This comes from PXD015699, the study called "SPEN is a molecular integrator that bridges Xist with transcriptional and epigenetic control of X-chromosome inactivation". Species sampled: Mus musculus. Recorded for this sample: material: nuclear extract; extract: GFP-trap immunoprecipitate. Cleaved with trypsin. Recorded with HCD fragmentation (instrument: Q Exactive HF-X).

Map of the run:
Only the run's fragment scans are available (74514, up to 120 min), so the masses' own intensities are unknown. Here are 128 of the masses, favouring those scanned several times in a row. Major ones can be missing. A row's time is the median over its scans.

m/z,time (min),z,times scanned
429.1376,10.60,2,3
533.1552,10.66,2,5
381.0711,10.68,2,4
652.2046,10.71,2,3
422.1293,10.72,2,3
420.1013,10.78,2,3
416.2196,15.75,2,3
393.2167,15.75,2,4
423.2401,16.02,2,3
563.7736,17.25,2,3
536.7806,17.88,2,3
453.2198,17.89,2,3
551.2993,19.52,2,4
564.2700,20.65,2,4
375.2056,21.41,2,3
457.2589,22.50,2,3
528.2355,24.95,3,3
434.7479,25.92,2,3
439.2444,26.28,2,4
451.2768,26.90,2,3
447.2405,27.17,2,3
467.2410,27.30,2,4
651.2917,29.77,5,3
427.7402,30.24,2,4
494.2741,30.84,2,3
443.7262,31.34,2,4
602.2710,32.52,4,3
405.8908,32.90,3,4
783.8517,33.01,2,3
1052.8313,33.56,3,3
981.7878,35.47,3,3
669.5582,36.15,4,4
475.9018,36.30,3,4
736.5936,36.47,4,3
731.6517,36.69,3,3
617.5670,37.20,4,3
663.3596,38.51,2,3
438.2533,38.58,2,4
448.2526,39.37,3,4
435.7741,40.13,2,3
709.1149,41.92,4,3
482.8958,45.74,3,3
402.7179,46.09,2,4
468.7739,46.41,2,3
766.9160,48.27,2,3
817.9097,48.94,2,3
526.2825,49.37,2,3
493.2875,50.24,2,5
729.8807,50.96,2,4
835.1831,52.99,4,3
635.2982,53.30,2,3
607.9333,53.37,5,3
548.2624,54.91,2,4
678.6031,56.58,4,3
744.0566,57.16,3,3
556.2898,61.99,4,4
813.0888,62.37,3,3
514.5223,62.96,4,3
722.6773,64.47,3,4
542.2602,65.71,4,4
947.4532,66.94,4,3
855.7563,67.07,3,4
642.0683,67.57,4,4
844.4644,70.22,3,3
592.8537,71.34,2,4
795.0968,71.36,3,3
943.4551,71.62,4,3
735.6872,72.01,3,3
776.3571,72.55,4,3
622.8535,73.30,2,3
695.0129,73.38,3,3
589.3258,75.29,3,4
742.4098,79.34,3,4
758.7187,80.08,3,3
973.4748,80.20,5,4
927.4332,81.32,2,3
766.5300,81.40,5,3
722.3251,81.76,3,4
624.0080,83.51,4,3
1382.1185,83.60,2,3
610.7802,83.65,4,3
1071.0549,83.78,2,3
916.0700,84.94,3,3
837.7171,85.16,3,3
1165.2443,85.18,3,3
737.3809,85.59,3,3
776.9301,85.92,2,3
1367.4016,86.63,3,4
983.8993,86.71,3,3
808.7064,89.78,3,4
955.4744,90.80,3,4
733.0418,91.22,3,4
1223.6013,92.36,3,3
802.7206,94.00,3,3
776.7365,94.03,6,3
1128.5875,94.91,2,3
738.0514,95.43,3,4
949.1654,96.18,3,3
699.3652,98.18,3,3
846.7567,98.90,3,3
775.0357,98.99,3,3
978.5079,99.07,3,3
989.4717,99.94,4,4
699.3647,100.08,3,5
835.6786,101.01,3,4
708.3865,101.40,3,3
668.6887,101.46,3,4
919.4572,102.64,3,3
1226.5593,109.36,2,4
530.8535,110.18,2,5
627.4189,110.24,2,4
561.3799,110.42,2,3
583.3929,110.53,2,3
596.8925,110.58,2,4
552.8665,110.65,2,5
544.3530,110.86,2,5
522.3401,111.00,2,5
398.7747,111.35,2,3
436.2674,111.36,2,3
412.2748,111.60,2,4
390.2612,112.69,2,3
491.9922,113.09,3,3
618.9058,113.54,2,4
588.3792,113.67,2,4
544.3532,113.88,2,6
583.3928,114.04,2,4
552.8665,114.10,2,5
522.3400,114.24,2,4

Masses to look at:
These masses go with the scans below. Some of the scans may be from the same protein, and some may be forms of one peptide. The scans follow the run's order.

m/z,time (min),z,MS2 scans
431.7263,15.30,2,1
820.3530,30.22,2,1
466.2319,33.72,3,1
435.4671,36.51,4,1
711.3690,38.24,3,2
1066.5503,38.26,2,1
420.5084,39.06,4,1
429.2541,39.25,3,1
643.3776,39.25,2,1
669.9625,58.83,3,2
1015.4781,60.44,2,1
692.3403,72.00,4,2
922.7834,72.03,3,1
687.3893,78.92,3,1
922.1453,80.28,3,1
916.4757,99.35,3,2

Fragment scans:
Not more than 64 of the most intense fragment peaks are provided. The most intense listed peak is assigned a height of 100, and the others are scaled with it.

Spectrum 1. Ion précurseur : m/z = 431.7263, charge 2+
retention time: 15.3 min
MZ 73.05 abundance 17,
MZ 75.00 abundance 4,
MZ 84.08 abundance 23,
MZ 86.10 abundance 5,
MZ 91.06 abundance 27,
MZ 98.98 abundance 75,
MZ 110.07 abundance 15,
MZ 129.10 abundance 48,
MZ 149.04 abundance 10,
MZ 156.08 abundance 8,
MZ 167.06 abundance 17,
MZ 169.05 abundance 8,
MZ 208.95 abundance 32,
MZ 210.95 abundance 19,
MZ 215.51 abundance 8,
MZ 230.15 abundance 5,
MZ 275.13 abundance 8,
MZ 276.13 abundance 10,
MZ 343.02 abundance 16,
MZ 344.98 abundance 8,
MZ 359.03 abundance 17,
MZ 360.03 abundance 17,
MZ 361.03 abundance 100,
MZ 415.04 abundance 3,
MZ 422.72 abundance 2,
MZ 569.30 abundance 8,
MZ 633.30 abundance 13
Fragment ions: y5 633.30, b2 230.15, b5 569.30, y1-H2O 129.10, precursor-H2O^2 422.72, imm. K-NH3 84.08
Putative peptide: KTPNQM[Oxidation]K
P(correct): 40%
Not ruled out: anything else (confidence 60%)
Source protein: Serine/arginine-rich splicing factor 10 (Srsf10, Q9R0U0), if the peptide is right

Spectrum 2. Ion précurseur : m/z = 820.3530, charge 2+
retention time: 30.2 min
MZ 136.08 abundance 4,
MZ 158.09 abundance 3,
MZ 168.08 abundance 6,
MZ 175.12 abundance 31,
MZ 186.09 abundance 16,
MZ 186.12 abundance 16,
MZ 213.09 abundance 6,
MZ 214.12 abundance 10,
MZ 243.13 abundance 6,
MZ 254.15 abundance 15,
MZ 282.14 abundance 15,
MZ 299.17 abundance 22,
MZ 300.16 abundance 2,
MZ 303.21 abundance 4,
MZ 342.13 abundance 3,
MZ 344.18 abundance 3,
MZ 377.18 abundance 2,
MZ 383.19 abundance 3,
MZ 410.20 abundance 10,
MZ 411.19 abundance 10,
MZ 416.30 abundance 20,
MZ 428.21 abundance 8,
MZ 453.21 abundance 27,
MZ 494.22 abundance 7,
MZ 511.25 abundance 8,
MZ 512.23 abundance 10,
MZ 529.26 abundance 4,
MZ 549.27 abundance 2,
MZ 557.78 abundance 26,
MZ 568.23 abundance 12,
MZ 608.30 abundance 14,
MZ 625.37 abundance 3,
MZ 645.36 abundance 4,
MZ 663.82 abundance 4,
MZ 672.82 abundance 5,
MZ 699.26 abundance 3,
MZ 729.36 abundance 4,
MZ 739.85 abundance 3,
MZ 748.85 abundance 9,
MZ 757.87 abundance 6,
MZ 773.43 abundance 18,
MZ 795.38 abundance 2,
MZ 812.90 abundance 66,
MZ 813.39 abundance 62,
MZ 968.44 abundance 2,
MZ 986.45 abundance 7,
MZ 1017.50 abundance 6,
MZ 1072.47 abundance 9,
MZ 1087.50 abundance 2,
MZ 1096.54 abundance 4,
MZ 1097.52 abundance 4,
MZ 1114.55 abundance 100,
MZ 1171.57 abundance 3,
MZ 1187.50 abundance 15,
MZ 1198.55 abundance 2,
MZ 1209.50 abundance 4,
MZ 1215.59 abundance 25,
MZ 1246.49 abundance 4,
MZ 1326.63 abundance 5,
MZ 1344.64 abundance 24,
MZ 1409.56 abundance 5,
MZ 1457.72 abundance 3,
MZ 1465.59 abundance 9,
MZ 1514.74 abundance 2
Fragment ions: y1 175.12, y3 453.21, y4 568.23, b2 214.12, b3 377.18, b9 1072.47, b10 1187.50, b12 1465.59, y1-NH3 158.09, y10-NH3 1246.49, y11-NH3 1409.56, a2 186.12, imm. Y 136.08
Putative peptide: NVYSSSRYDDYDR
P(correct): 90%
Source protein: Serine/arginine-rich splicing factor 10 (Srsf10, Q9R0U0)

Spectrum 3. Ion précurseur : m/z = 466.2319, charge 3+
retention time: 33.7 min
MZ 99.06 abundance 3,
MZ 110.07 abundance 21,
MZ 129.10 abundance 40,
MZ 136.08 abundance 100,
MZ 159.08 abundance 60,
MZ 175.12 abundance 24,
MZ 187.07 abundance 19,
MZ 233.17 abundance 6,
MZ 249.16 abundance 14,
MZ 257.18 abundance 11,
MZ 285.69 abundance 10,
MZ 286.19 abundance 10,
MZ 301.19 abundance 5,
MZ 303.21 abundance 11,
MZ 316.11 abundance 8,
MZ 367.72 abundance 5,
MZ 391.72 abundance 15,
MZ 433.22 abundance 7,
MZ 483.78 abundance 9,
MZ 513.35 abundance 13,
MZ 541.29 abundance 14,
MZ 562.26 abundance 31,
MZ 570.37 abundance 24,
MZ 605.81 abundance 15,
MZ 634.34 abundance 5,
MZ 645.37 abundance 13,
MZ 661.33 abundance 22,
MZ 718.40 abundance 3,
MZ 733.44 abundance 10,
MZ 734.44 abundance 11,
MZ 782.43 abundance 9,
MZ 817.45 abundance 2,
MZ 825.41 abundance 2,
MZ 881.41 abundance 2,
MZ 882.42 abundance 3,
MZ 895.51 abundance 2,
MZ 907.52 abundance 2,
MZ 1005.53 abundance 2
Fragment ions: y2 303.21, y5 645.37, y6 782.43, y6^2 391.72, y7 895.51, y8^2 483.78, y9^2 541.29, y10^2 605.81, b2 187.07, b3 316.11, y1-H2O 129.10, y2-NH3 286.19, a2 159.08, imm. H 110.07
Putative peptide: DAEDALHNLDRK
P(correct): 99%
Source protein: Serine/arginine-rich splicing factor 10 (Srsf10, Q9R0U0)

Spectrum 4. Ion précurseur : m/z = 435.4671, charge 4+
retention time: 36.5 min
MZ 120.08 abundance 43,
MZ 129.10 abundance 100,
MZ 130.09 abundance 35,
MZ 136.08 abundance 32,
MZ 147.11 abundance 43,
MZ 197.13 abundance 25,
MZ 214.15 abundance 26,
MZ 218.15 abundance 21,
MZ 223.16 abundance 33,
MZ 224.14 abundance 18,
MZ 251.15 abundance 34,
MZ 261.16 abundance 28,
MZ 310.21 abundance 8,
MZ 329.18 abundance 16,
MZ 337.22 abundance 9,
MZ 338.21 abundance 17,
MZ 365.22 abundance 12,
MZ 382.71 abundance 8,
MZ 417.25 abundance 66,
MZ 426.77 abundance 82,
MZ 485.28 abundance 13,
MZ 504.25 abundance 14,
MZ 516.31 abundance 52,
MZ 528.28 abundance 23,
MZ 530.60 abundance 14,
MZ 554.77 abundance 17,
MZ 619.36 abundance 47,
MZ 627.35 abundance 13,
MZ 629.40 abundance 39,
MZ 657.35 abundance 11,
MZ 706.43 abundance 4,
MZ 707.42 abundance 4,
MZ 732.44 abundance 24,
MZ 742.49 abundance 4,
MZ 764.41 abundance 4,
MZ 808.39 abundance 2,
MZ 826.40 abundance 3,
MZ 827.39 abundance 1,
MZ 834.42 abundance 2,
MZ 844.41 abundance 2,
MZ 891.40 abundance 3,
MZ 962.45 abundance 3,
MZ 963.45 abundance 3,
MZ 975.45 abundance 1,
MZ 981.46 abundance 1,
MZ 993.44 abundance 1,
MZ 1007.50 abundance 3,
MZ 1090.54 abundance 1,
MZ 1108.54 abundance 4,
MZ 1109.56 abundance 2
Fragment ions: y1 147.11, y2 218.15, y3 365.22, y4 528.28, y5 627.35, y6 764.41, y6^2 382.71, y9 1007.50, y9^2 504.25, y10 1108.54, y10^2 554.77, b9 975.45, y1-H2O 129.10, y1-NH3 130.09, y10-H2O 1090.54, imm. F 120.08, imm. Y 136.08
Putative peptide: MEELKTGGEHVYFAK
P(correct): 99%
Source protein: THO complex subunit 1 (Thoc1, Q8R3N6)
Further peaks fit a co-eluting peptide: QLIVGVNK [z=2] - y2 261.16, y4 417.25, y5 516.31, y6 629.40, y7 742.49

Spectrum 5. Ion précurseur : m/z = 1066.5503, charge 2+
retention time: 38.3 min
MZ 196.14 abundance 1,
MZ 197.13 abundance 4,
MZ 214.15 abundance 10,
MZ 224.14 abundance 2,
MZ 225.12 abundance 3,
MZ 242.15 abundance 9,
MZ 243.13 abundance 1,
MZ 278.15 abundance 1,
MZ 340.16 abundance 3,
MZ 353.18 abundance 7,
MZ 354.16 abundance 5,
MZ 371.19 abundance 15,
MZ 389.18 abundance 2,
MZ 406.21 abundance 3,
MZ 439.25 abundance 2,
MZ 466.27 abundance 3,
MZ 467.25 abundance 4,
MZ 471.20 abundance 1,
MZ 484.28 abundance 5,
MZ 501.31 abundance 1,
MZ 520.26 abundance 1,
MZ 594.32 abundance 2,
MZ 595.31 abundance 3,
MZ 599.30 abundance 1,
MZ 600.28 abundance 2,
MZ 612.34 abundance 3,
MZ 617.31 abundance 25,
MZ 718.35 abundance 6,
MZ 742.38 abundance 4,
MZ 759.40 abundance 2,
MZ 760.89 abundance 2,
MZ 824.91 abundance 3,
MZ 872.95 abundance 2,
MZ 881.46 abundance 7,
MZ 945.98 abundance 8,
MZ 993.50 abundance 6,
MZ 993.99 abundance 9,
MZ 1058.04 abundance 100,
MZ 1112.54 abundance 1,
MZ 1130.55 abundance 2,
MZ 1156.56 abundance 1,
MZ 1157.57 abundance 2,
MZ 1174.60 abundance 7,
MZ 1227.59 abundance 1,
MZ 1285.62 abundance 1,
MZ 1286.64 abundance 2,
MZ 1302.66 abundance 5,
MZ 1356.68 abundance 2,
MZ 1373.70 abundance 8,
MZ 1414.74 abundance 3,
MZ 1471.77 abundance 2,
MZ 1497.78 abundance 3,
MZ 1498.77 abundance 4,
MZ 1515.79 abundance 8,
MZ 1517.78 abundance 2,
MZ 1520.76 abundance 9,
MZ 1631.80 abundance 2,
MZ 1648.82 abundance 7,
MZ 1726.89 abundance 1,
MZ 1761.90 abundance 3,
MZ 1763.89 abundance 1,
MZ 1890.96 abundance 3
Fragment ions: y2 278.15, y3 406.21, y4 520.26, y5 617.31, y6 718.35, y10 1174.60, y11 1302.66, y12 1373.70, y13 1520.76, y13^2 760.89, y14 1648.82, y14^2 824.91, y15 1761.90, y15^2 881.46, y16 1890.96, y16^2 945.98, b2 242.15, b3 371.19, b4 484.28, b5 612.34, b6 759.40, b10 1130.55, b11 1286.64, b12 1414.74, b13 1515.79, b15 1726.89, b17^2 993.50, y5-NH3 600.28, y10-NH3 1157.57, y11-NH3 1285.62, y12-NH3 1356.68, y14-NH3 1631.80, y15-NH3^2 872.95, b2-H2O 224.14, b2-NH3 225.12, b3-H2O 353.18, b3-NH3 354.16, b4-H2O 466.27, b4-NH3 467.25, b5-H2O 594.32, b5-NH3 595.31, b6-NH3 742.38, b10-H2O 1112.54, b13-H2O 1497.78, b13-NH3 1498.77, a2 214.15, precursor-NH3^2 1058.04, IE internal 243.13, PNQ internal 340.16, PNQM internal 471.20
Putative peptide: QIEIQFAQGDRKTPNQMK
P(correct): 99%
Source protein: Serine/arginine-rich splicing factor 10 (Srsf10, Q9R0U0)

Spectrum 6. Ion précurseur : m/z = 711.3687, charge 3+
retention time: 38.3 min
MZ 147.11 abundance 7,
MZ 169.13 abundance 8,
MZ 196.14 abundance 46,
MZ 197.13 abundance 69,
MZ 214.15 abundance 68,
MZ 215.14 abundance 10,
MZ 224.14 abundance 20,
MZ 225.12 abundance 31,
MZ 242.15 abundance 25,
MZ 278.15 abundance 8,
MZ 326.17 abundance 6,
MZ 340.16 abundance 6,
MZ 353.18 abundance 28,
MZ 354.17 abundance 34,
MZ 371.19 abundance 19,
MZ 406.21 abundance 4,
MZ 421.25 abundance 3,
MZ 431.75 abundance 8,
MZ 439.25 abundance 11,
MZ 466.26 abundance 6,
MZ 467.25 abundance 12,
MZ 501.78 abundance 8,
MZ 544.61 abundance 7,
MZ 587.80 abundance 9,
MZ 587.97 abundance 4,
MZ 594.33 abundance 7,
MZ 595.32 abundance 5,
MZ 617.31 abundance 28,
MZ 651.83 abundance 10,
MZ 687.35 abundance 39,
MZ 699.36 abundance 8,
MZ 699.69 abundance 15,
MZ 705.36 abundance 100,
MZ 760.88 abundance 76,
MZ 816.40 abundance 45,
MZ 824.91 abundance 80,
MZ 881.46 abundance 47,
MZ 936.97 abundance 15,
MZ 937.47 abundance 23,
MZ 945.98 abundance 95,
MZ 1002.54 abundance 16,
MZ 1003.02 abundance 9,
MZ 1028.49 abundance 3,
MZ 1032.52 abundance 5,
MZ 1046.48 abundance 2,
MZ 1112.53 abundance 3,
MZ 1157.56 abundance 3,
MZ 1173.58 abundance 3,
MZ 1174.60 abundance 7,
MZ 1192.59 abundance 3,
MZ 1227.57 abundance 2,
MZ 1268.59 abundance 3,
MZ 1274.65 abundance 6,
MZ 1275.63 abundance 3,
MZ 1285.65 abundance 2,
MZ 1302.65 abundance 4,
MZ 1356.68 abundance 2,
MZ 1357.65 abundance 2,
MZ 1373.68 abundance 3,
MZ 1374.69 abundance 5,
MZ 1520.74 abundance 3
Same neutral mass as scan 5, at another charge and at about the same time. Recurring here: scan 5's y5, y10, y11, y12, y13^2, y14^2, y15^2 and y16^2.
Fragment ions: y1 147.11, y2 278.15, y3 406.21, y5 617.31, y8^2 501.78, y10 1174.60, y10^2 587.80, y11 1302.65, y11^2 651.83, y12 1373.68, y12^2 687.35, y13^2 760.88, y14^2 824.91, y15^2 881.46, y15^3 587.97, y16^2 945.98, b2 242.15, b3 371.19, y12-NH3 1356.68, y14-NH3^2 816.40, y16-H2O^2 936.97, y16-NH3^2 937.47, b2-H2O 224.14, b2-NH3 225.12, b3-H2O 353.18, b3-NH3 354.17, b4-H2O 466.26, b4-NH3 467.25, b5-H2O 594.33, b10-H2O 1112.53, b12-NH3^2 699.36, a2 214.15, precursor-H2O^3 705.36, PNQ internal 340.16, y12 M+1 1374.69
Putative peptide: QIEIQFAQGDRKTPNQMK
P(correct): 99%
Source protein: Serine/arginine-rich splicing factor 10 (Srsf10, Q9R0U0)

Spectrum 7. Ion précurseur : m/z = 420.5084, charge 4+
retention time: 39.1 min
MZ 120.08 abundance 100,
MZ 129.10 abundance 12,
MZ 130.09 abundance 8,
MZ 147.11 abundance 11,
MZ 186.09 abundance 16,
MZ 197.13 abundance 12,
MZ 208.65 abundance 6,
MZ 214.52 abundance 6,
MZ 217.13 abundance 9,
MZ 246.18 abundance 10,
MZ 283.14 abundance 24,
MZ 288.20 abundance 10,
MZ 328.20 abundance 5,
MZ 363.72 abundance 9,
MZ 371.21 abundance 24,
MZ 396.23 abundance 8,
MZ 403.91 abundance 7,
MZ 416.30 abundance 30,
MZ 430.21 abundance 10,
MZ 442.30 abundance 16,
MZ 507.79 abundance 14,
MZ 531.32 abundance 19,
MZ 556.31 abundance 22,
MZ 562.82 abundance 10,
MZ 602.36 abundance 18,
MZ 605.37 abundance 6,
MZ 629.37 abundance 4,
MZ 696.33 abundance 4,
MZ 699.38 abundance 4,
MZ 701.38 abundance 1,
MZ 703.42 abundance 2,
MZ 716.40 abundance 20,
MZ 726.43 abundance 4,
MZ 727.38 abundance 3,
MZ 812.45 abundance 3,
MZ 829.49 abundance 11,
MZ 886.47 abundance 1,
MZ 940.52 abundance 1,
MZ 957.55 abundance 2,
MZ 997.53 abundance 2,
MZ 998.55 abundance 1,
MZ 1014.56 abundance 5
Fragment ions: y1 147.11, y2 246.18, y4 442.30, b9^2 562.82, y1-H2O 129.10, y1-NH3 130.09, imm. F 120.08
Putative peptide: DRPFRKPINLPVVK
P(correct): 90%
Source protein: U11/U12 small nuclear ribonucleoprotein 35 kDa protein (Snrnp35, Q9D384)

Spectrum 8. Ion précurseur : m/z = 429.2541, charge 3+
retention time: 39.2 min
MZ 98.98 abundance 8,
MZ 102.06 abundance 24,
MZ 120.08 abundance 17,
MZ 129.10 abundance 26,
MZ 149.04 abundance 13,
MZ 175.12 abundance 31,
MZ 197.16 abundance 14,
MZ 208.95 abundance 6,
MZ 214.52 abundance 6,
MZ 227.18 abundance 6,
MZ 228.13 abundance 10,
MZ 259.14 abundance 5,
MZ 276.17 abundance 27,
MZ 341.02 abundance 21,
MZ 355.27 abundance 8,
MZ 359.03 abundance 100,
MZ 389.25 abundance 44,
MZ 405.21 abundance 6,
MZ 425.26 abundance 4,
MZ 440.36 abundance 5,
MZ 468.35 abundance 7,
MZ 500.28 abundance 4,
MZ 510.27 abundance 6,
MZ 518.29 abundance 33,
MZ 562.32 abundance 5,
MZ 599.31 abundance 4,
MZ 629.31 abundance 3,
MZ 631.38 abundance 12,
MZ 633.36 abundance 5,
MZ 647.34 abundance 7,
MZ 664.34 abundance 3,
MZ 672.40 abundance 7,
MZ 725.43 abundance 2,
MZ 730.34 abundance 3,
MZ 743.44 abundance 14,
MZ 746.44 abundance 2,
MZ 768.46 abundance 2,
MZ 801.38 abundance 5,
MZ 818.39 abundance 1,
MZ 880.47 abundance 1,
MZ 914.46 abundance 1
Fragment ions: y1 175.12, y2 276.17, y3 389.25, y4 518.29, y5 647.34, b3 355.27, b4 468.35, b7 768.46, y2-NH3 259.14, y4-H2O 500.28, y7-NH3 801.38, y8-NH3 914.46, b8-NH3 880.47, a4 440.36, imm. E 102.06
Putative peptide: KILIGNEELTR
P(correct): 99%
Source protein: THO complex subunit 1 (Thoc1, Q8R3N6)

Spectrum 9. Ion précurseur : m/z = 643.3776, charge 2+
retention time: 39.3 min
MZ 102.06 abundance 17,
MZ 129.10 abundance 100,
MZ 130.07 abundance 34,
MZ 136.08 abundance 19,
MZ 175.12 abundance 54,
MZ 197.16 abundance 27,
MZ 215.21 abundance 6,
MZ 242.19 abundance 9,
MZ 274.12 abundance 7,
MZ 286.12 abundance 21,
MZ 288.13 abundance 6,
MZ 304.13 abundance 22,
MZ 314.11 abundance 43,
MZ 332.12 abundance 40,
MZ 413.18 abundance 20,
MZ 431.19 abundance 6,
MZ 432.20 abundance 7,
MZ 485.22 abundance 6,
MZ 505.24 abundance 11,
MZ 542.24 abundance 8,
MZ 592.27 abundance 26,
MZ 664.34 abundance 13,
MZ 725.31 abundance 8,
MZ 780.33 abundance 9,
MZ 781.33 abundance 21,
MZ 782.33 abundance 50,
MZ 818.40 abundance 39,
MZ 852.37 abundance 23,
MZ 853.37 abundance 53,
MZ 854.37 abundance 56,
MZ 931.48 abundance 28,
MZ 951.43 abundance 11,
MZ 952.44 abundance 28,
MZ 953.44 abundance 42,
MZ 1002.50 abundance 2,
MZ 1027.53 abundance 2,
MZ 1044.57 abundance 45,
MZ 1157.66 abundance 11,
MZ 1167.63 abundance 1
Fragment ions: y1 175.12, y7 818.40, y8 931.48, y9 1044.57, y10 1157.66, b2 242.19, imm. E 102.06
Putative peptide: KILIGNEELTR
P(correct): 99%
Source protein: THO complex subunit 1 (Thoc1, Q8R3N6)

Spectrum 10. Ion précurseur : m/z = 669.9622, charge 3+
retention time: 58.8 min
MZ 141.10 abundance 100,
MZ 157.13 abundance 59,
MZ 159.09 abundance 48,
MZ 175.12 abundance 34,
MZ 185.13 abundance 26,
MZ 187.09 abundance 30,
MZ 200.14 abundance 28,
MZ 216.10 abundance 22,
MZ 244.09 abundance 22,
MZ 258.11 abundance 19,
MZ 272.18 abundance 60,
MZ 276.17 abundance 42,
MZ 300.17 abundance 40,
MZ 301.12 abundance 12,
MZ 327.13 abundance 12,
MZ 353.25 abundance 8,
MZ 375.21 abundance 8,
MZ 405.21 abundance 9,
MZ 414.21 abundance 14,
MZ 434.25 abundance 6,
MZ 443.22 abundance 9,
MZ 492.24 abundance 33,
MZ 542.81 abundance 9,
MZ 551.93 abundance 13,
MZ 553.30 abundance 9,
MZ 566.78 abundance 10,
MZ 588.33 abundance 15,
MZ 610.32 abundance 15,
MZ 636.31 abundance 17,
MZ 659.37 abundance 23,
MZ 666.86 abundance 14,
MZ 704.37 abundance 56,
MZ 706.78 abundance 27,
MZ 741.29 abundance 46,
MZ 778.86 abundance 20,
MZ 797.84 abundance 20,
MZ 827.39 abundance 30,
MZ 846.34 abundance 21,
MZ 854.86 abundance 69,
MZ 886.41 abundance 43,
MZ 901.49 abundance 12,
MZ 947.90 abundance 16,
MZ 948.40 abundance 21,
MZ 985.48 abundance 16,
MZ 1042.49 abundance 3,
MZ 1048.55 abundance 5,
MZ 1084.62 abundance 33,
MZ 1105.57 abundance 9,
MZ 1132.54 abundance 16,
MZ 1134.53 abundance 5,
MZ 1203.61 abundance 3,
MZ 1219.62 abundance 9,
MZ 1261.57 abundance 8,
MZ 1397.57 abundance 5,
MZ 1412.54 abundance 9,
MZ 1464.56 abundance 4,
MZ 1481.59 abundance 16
Fragment ions: y1 175.12, y2 276.17, y3 405.21, y4 492.24, y13 1481.59, y13^2 741.29, y14^2 797.84, y15^2 854.86, y16^2 947.90, b2 300.17, b3 414.21, y13-NH3 1464.56, y15-NH3^2 846.34, a2 272.18, imm. W 159.09, y16^2 M+1 948.40
Putative peptide: LWNLCPD[Dehydrated]NM[Oxidation]EACKSETR
P(correct): 45%
Not ruled out: LWNLCPDNM[Oxidation]E[Dehydrated]ACKSETR (confidence 40%); anything else (confidence 15%)
These differ only in where the modification sits.
Source protein: THO complex subunit 1 (Thoc1, Q8R3N6)

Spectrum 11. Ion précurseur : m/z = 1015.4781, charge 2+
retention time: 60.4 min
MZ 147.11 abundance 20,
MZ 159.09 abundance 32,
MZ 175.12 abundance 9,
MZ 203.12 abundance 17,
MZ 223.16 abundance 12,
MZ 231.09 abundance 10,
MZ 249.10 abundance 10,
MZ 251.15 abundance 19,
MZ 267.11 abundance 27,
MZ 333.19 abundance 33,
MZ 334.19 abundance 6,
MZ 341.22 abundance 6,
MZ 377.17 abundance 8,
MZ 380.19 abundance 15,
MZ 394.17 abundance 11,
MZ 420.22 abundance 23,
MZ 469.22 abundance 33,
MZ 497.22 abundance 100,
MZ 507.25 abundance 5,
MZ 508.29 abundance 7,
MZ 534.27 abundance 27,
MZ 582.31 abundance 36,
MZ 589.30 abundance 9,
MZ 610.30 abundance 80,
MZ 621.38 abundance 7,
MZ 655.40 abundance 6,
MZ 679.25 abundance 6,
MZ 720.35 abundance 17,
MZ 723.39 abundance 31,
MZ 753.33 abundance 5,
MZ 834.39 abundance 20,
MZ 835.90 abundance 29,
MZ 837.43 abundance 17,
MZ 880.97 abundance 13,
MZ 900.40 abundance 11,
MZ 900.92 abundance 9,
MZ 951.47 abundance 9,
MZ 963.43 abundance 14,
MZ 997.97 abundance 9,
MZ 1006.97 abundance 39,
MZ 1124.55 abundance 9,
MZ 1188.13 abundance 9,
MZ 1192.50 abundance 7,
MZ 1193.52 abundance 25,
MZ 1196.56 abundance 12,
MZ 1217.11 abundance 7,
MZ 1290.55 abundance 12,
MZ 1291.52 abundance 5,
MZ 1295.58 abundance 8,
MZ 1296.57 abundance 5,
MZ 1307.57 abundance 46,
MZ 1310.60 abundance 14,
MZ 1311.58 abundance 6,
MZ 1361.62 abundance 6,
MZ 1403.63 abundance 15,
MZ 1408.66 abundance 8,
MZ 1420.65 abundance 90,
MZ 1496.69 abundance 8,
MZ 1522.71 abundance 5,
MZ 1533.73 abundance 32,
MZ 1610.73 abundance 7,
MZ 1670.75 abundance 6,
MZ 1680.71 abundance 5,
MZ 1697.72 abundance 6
Fragment ions: y1 147.11, y2 333.19, y3 420.22, y4 534.27, y5 720.35, y6 834.39, y7 963.43, y9 1193.52, y10 1307.57, y11 1420.65, y12 1533.73, y13^2 835.90, b4 497.22, b5 610.30, b6 723.39, b7 837.43, b10 1196.56, b11 1310.60, b12 1496.69, b13 1610.73, y10-NH3 1290.55, y11-NH3 1403.63, a2 203.12, a4 469.22, a5 582.31, precursor-NH3^2 1006.97, HI-CO internal 223.16, EH-H2O internal 249.10, HI internal 251.15, EH internal 267.11, ILN internal 341.22, EHI internal 380.19, imm. W 159.09
Putative peptide: MVEHILNTEENWNSWK
P(correct): 99%
Source protein: THO complex subunit 1 (Thoc1, Q8R3N6)

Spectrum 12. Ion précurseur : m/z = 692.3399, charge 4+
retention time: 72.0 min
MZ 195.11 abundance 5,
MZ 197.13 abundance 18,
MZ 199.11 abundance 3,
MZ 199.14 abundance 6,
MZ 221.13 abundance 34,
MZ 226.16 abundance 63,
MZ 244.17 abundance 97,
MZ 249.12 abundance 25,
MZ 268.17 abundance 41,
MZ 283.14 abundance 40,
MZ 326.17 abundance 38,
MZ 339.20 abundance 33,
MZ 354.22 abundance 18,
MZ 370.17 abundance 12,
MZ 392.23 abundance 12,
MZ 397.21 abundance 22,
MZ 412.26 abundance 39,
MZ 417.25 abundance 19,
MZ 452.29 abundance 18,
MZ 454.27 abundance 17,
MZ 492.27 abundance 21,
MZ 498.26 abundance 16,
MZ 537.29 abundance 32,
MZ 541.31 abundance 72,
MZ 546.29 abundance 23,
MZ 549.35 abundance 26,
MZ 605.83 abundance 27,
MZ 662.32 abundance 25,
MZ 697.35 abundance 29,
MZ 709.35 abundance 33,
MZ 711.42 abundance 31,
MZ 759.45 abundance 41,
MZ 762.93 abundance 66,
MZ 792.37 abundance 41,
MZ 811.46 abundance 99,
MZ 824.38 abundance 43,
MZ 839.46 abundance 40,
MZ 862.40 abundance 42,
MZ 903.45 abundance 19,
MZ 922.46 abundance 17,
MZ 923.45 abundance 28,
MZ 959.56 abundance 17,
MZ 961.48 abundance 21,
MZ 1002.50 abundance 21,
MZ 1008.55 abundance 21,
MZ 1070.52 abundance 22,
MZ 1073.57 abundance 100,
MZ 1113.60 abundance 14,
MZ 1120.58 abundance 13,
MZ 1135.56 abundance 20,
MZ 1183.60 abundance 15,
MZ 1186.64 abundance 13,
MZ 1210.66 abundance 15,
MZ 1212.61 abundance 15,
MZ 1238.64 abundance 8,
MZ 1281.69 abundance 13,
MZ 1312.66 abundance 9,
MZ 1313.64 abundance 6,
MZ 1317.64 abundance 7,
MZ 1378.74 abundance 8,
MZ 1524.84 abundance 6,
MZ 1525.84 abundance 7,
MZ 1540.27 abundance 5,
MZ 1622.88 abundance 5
Fragment ions: y3 417.25, y4 546.29, y5 709.35, y6 824.38, y7 923.45, y8 1070.52, y9 1183.60, y10 1312.66, y14^2 903.45, b8 862.40, b9 961.48, b12 1317.64, b14^2 792.37, b16^2 922.46
Putative peptide: AYRDADGLVIDQHEIFVDYELER
P(correct): 99%
Source protein: U11/U12 small nuclear ribonucleoprotein 35 kDa protein (Snrnp35, Q9D384)

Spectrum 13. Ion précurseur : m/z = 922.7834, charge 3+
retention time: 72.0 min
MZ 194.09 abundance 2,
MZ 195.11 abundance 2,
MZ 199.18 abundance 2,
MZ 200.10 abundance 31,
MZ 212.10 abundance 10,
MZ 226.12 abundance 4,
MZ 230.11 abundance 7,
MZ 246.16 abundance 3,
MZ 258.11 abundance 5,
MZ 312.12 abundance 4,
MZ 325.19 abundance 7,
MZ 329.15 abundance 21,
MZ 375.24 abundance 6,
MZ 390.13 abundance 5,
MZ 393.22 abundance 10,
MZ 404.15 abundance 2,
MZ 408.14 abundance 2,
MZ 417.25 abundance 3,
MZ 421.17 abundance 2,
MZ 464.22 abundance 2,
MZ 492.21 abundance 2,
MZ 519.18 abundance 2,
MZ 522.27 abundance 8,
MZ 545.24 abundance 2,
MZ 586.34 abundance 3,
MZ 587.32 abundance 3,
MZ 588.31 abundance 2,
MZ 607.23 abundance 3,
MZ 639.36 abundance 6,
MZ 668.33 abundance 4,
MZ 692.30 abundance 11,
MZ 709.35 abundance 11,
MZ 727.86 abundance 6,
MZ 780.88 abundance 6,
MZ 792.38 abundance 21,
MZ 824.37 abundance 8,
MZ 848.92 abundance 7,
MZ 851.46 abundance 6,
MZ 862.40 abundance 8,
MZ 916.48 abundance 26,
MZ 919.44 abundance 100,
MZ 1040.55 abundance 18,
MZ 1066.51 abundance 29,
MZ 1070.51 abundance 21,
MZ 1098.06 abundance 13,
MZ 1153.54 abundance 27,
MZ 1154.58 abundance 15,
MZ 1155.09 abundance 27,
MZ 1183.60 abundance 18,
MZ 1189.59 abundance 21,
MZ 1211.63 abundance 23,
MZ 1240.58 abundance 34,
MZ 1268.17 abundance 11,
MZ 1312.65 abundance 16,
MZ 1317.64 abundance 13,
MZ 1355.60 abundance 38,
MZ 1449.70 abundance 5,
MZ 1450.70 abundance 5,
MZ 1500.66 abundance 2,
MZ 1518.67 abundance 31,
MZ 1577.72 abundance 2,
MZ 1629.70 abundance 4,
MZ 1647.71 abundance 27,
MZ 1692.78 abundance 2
The same neutral mass as scan 12, in a different charge state and at about the same time. Recurring here: scan 12's b12, b14^2, y3, y5, y6, y8, y9 and y10.
Fragment ions: y3 417.25, y5 709.35, y6 824.37, y8 1070.51, y9 1183.60, y10 1312.65, y11 1449.70, y13 1692.78, b6 692.30, b8 862.40, b11 1189.59, b12 1317.64, b13^2 727.86, b14^2 792.38, b15^2 848.92, y12-NH3^2 780.88, DYE-H2O internal 390.13, DYE internal 408.14, y11 M+1 1450.70
Putative peptide: AYRDADGLVIDQHEIFVDYELER
P(correct): 99%
Source protein: U11/U12 small nuclear ribonucleoprotein 35 kDa protein (Snrnp35, Q9D384)

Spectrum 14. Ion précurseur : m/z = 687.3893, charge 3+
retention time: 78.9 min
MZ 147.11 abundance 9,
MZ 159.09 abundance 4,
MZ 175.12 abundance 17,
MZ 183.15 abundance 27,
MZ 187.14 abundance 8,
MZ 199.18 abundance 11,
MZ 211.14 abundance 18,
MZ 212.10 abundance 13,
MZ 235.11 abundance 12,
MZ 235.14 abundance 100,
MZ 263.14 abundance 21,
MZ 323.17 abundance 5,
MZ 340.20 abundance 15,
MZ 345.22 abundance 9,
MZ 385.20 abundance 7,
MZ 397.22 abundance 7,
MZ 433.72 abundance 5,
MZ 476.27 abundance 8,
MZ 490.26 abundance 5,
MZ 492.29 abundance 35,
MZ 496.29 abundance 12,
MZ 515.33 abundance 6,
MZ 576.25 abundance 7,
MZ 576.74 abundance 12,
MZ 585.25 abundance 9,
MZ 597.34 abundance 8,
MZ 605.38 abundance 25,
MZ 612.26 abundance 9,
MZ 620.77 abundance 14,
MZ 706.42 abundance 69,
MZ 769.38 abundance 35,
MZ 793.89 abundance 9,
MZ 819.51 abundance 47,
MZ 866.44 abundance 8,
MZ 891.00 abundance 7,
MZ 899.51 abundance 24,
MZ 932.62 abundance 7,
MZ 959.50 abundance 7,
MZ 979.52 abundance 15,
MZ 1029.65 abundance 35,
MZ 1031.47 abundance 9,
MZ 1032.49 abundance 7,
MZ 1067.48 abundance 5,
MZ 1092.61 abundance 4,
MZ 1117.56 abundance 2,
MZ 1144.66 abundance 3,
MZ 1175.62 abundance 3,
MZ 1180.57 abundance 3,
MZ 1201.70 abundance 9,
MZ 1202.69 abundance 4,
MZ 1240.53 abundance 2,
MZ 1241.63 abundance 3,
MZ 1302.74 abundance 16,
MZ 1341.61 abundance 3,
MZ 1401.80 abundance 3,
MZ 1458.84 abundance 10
Fragment ions: y1 175.12, y3 345.22, y4 492.29, y5 605.38, y6 706.42, y7 819.51, y9 1029.65, y9^2 515.33, y11 1201.70, y12 1302.74, y13 1401.80, y14 1458.84, y17^2 899.51, b2 263.14, y17-NH3^2 891.00, a2 235.14, PL-CO internal 183.15, PL internal 211.14, PN internal 212.10, PNK internal 340.20, PNKG internal 397.22, PNKGV internal 496.29, PNKGVT internal 597.34
Putative peptide: YVPNKGVTGDPLLTLFVAR
P(correct): 99%
Source protein: U11/U12 small nuclear ribonucleoprotein 35 kDa protein (Snrnp35, Q9D384)

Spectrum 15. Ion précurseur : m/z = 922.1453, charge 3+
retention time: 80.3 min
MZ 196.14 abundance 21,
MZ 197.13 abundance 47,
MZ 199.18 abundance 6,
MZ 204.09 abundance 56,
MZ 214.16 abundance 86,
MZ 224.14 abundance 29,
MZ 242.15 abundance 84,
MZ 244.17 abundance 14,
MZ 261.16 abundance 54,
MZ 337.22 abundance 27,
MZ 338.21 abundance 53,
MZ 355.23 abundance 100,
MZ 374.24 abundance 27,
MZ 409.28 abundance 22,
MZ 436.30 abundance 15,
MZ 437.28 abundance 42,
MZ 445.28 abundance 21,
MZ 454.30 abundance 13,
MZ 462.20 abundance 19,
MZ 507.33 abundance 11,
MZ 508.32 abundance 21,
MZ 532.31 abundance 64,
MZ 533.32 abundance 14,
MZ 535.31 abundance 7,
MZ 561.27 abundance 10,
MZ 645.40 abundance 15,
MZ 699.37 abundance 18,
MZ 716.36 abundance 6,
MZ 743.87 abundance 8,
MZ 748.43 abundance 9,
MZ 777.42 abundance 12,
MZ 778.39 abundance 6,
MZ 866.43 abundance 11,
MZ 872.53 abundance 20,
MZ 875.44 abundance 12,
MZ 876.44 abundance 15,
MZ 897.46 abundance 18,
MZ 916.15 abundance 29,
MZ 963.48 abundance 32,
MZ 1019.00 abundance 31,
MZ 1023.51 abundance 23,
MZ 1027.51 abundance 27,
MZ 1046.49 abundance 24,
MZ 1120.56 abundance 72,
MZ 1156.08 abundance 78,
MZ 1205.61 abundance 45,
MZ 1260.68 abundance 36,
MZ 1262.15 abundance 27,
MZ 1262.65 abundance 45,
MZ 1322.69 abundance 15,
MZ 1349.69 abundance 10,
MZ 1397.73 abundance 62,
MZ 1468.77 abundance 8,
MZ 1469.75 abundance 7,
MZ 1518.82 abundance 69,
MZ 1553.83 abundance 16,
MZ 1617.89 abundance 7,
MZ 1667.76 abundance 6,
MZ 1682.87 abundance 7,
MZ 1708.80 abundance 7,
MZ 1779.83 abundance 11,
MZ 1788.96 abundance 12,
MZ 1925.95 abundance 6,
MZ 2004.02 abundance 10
Fragment ions: y2 261.16, y3 374.24, y4 445.28, y5 532.31, y6 645.40, y8 872.53, y12 1260.68, y13 1397.73, y13^2 699.37, y15 1553.83, y15^2 777.42, y16 1682.87, y18 1925.95, y18^2 963.48, y19^2 1027.51, y20^2 1120.56, y21^2 1156.08, y22^2 1205.61, y23^2 1262.15, b2 242.15, b3 355.23, b4 454.30, y17-NH3^2 897.46, y19-NH3^2 1019.00, b2-H2O 224.14, b3-H2O 337.22, b3-NH3 338.21, b4-H2O 436.30, b4-NH3 437.28, b5-H2O 507.33, b5-NH3 508.32, b12-H2O 1349.69, b13-H2O^2 743.87, a2 214.16, precursor-H2O^3 916.15, y23^2 M+1 1262.65
Putative peptide: QLLVAWQDQEGVHATTDNLISALNK
P(correct): 99%
Source protein: THO complex subunit 1 (Thoc1, Q8R3N6)

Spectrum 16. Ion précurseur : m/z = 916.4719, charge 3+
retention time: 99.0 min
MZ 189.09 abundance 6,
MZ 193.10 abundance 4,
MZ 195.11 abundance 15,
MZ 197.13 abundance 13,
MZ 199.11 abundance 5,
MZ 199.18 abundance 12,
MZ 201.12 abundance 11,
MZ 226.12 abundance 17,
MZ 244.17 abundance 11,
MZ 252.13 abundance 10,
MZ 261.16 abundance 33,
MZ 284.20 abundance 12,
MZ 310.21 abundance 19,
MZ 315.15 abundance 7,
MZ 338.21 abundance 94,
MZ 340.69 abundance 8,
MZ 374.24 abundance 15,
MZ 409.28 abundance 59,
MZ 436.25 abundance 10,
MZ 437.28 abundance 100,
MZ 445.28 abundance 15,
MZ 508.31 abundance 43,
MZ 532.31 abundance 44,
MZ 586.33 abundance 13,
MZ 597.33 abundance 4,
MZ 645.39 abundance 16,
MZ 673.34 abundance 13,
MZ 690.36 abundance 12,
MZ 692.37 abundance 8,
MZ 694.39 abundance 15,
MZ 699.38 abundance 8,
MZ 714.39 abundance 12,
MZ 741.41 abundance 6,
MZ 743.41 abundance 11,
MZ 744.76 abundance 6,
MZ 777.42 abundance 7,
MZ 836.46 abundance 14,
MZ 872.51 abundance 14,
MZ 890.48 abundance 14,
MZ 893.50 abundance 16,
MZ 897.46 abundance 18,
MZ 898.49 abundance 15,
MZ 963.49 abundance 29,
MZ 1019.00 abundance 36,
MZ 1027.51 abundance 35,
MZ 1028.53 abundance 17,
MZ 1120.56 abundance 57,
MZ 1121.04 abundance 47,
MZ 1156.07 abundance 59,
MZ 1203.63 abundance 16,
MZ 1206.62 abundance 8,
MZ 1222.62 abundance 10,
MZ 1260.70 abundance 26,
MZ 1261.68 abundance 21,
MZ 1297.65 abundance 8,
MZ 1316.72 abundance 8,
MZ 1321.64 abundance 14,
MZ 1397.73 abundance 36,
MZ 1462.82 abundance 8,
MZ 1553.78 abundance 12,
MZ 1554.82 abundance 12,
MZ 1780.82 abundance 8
Against scan 15, the neutral mass is about 17.02 Da lighter. The peaks in common include that scan's y12, y13, y13^2, y15^2, y18^2, y19^2, y20^2 and y21^2. Shifted by that mass: that scan's b3 to 338.21, b4 to 437.28.
Fragment ions: y2 261.16, y3 374.24, y4 445.28, y5 532.31, y6 645.39, y8 872.51, y12 1260.70, y13 1397.73, y13^2 699.38, y15^2 777.42, y18^2 963.49, y19^2 1027.51, y20^2 1120.56, y21^2 1156.07, b3 338.21, b4 437.28, b5 508.31, b6 694.39, y11-H2O^2 586.33, y13-H2O^2 690.36, y17-NH3^2 897.46, y19-NH3^2 1019.00, a2 197.13, a3 310.21, a4 409.28, IS internal 201.12, LVA internal 284.20, WQ internal 315.15
Putative peptide: [Gln->pyro-Glu]-QLLVAWQDQEGVHATTDNLISALNK
P(correct): 99%
Source protein: THO complex subunit 1 (Thoc1, Q8R3N6)

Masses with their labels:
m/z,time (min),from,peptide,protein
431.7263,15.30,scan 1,KTPNQM[Oxidation]K (only a guess),"Srsf10, if the peptide is right"
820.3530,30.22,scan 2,NVYSSSRYDDYDR,Srsf10
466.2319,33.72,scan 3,DAEDALHNLDRK,Srsf10
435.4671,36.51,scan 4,MEELKTGGEHVYFAK,Thoc1
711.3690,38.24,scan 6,QIEIQFAQGDRKTPNQMK,Srsf10
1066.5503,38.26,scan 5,QIEIQFAQGDRKTPNQMK,Srsf10
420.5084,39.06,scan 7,DRPFRKPINLPVVK,Snrnp35
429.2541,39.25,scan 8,KILIGNEELTR,Thoc1
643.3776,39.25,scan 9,KILIGNEELTR,Thoc1
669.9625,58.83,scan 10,LWNLCPD[Dehydrated]NM[Oxidation]EACKSETR (site uncertain),Thoc1
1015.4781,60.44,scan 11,MVEHILNTEENWNSWK,Thoc1
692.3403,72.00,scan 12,AYRDADGLVIDQHEIFVDYELER,Snrnp35
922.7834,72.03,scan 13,AYRDADGLVIDQHEIFVDYELER,Snrnp35
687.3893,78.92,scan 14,YVPNKGVTGDPLLTLFVAR,Snrnp35
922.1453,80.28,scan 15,QLLVAWQDQEGVHATTDNLISALNK,Thoc1
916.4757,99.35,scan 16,[Gln->pyro-Glu]-QLLVAWQDQEGVHATTDNLISALNK,Thoc1

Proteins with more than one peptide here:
- Scans 2, 3, 5 and 6: 3 peptides of Serine/arginine-rich splicing factor 10 (Srsf10, Q9R0U0). These scans cover residues 63-74, 80-97 and 103-115 of its 262 residues. Scan 1 may belong here too.
- Scans 4, 8, 9, 10, 11, 15 and 16: 5 peptides of THO complex subunit 1 (Thoc1, Q8R3N6). These scans cover residues 286-300, 377-392, 430-457 and 615-639 of its 657 residues.
- Scans 7, 12, 13 and 14: 3 peptides of U11/U12 small nuclear ribonucleoprotein 35 kDa protein (Snrnp35, Q9D384). These scans cover residues 39-57, 108-130 and 159-172 of its 244 residues.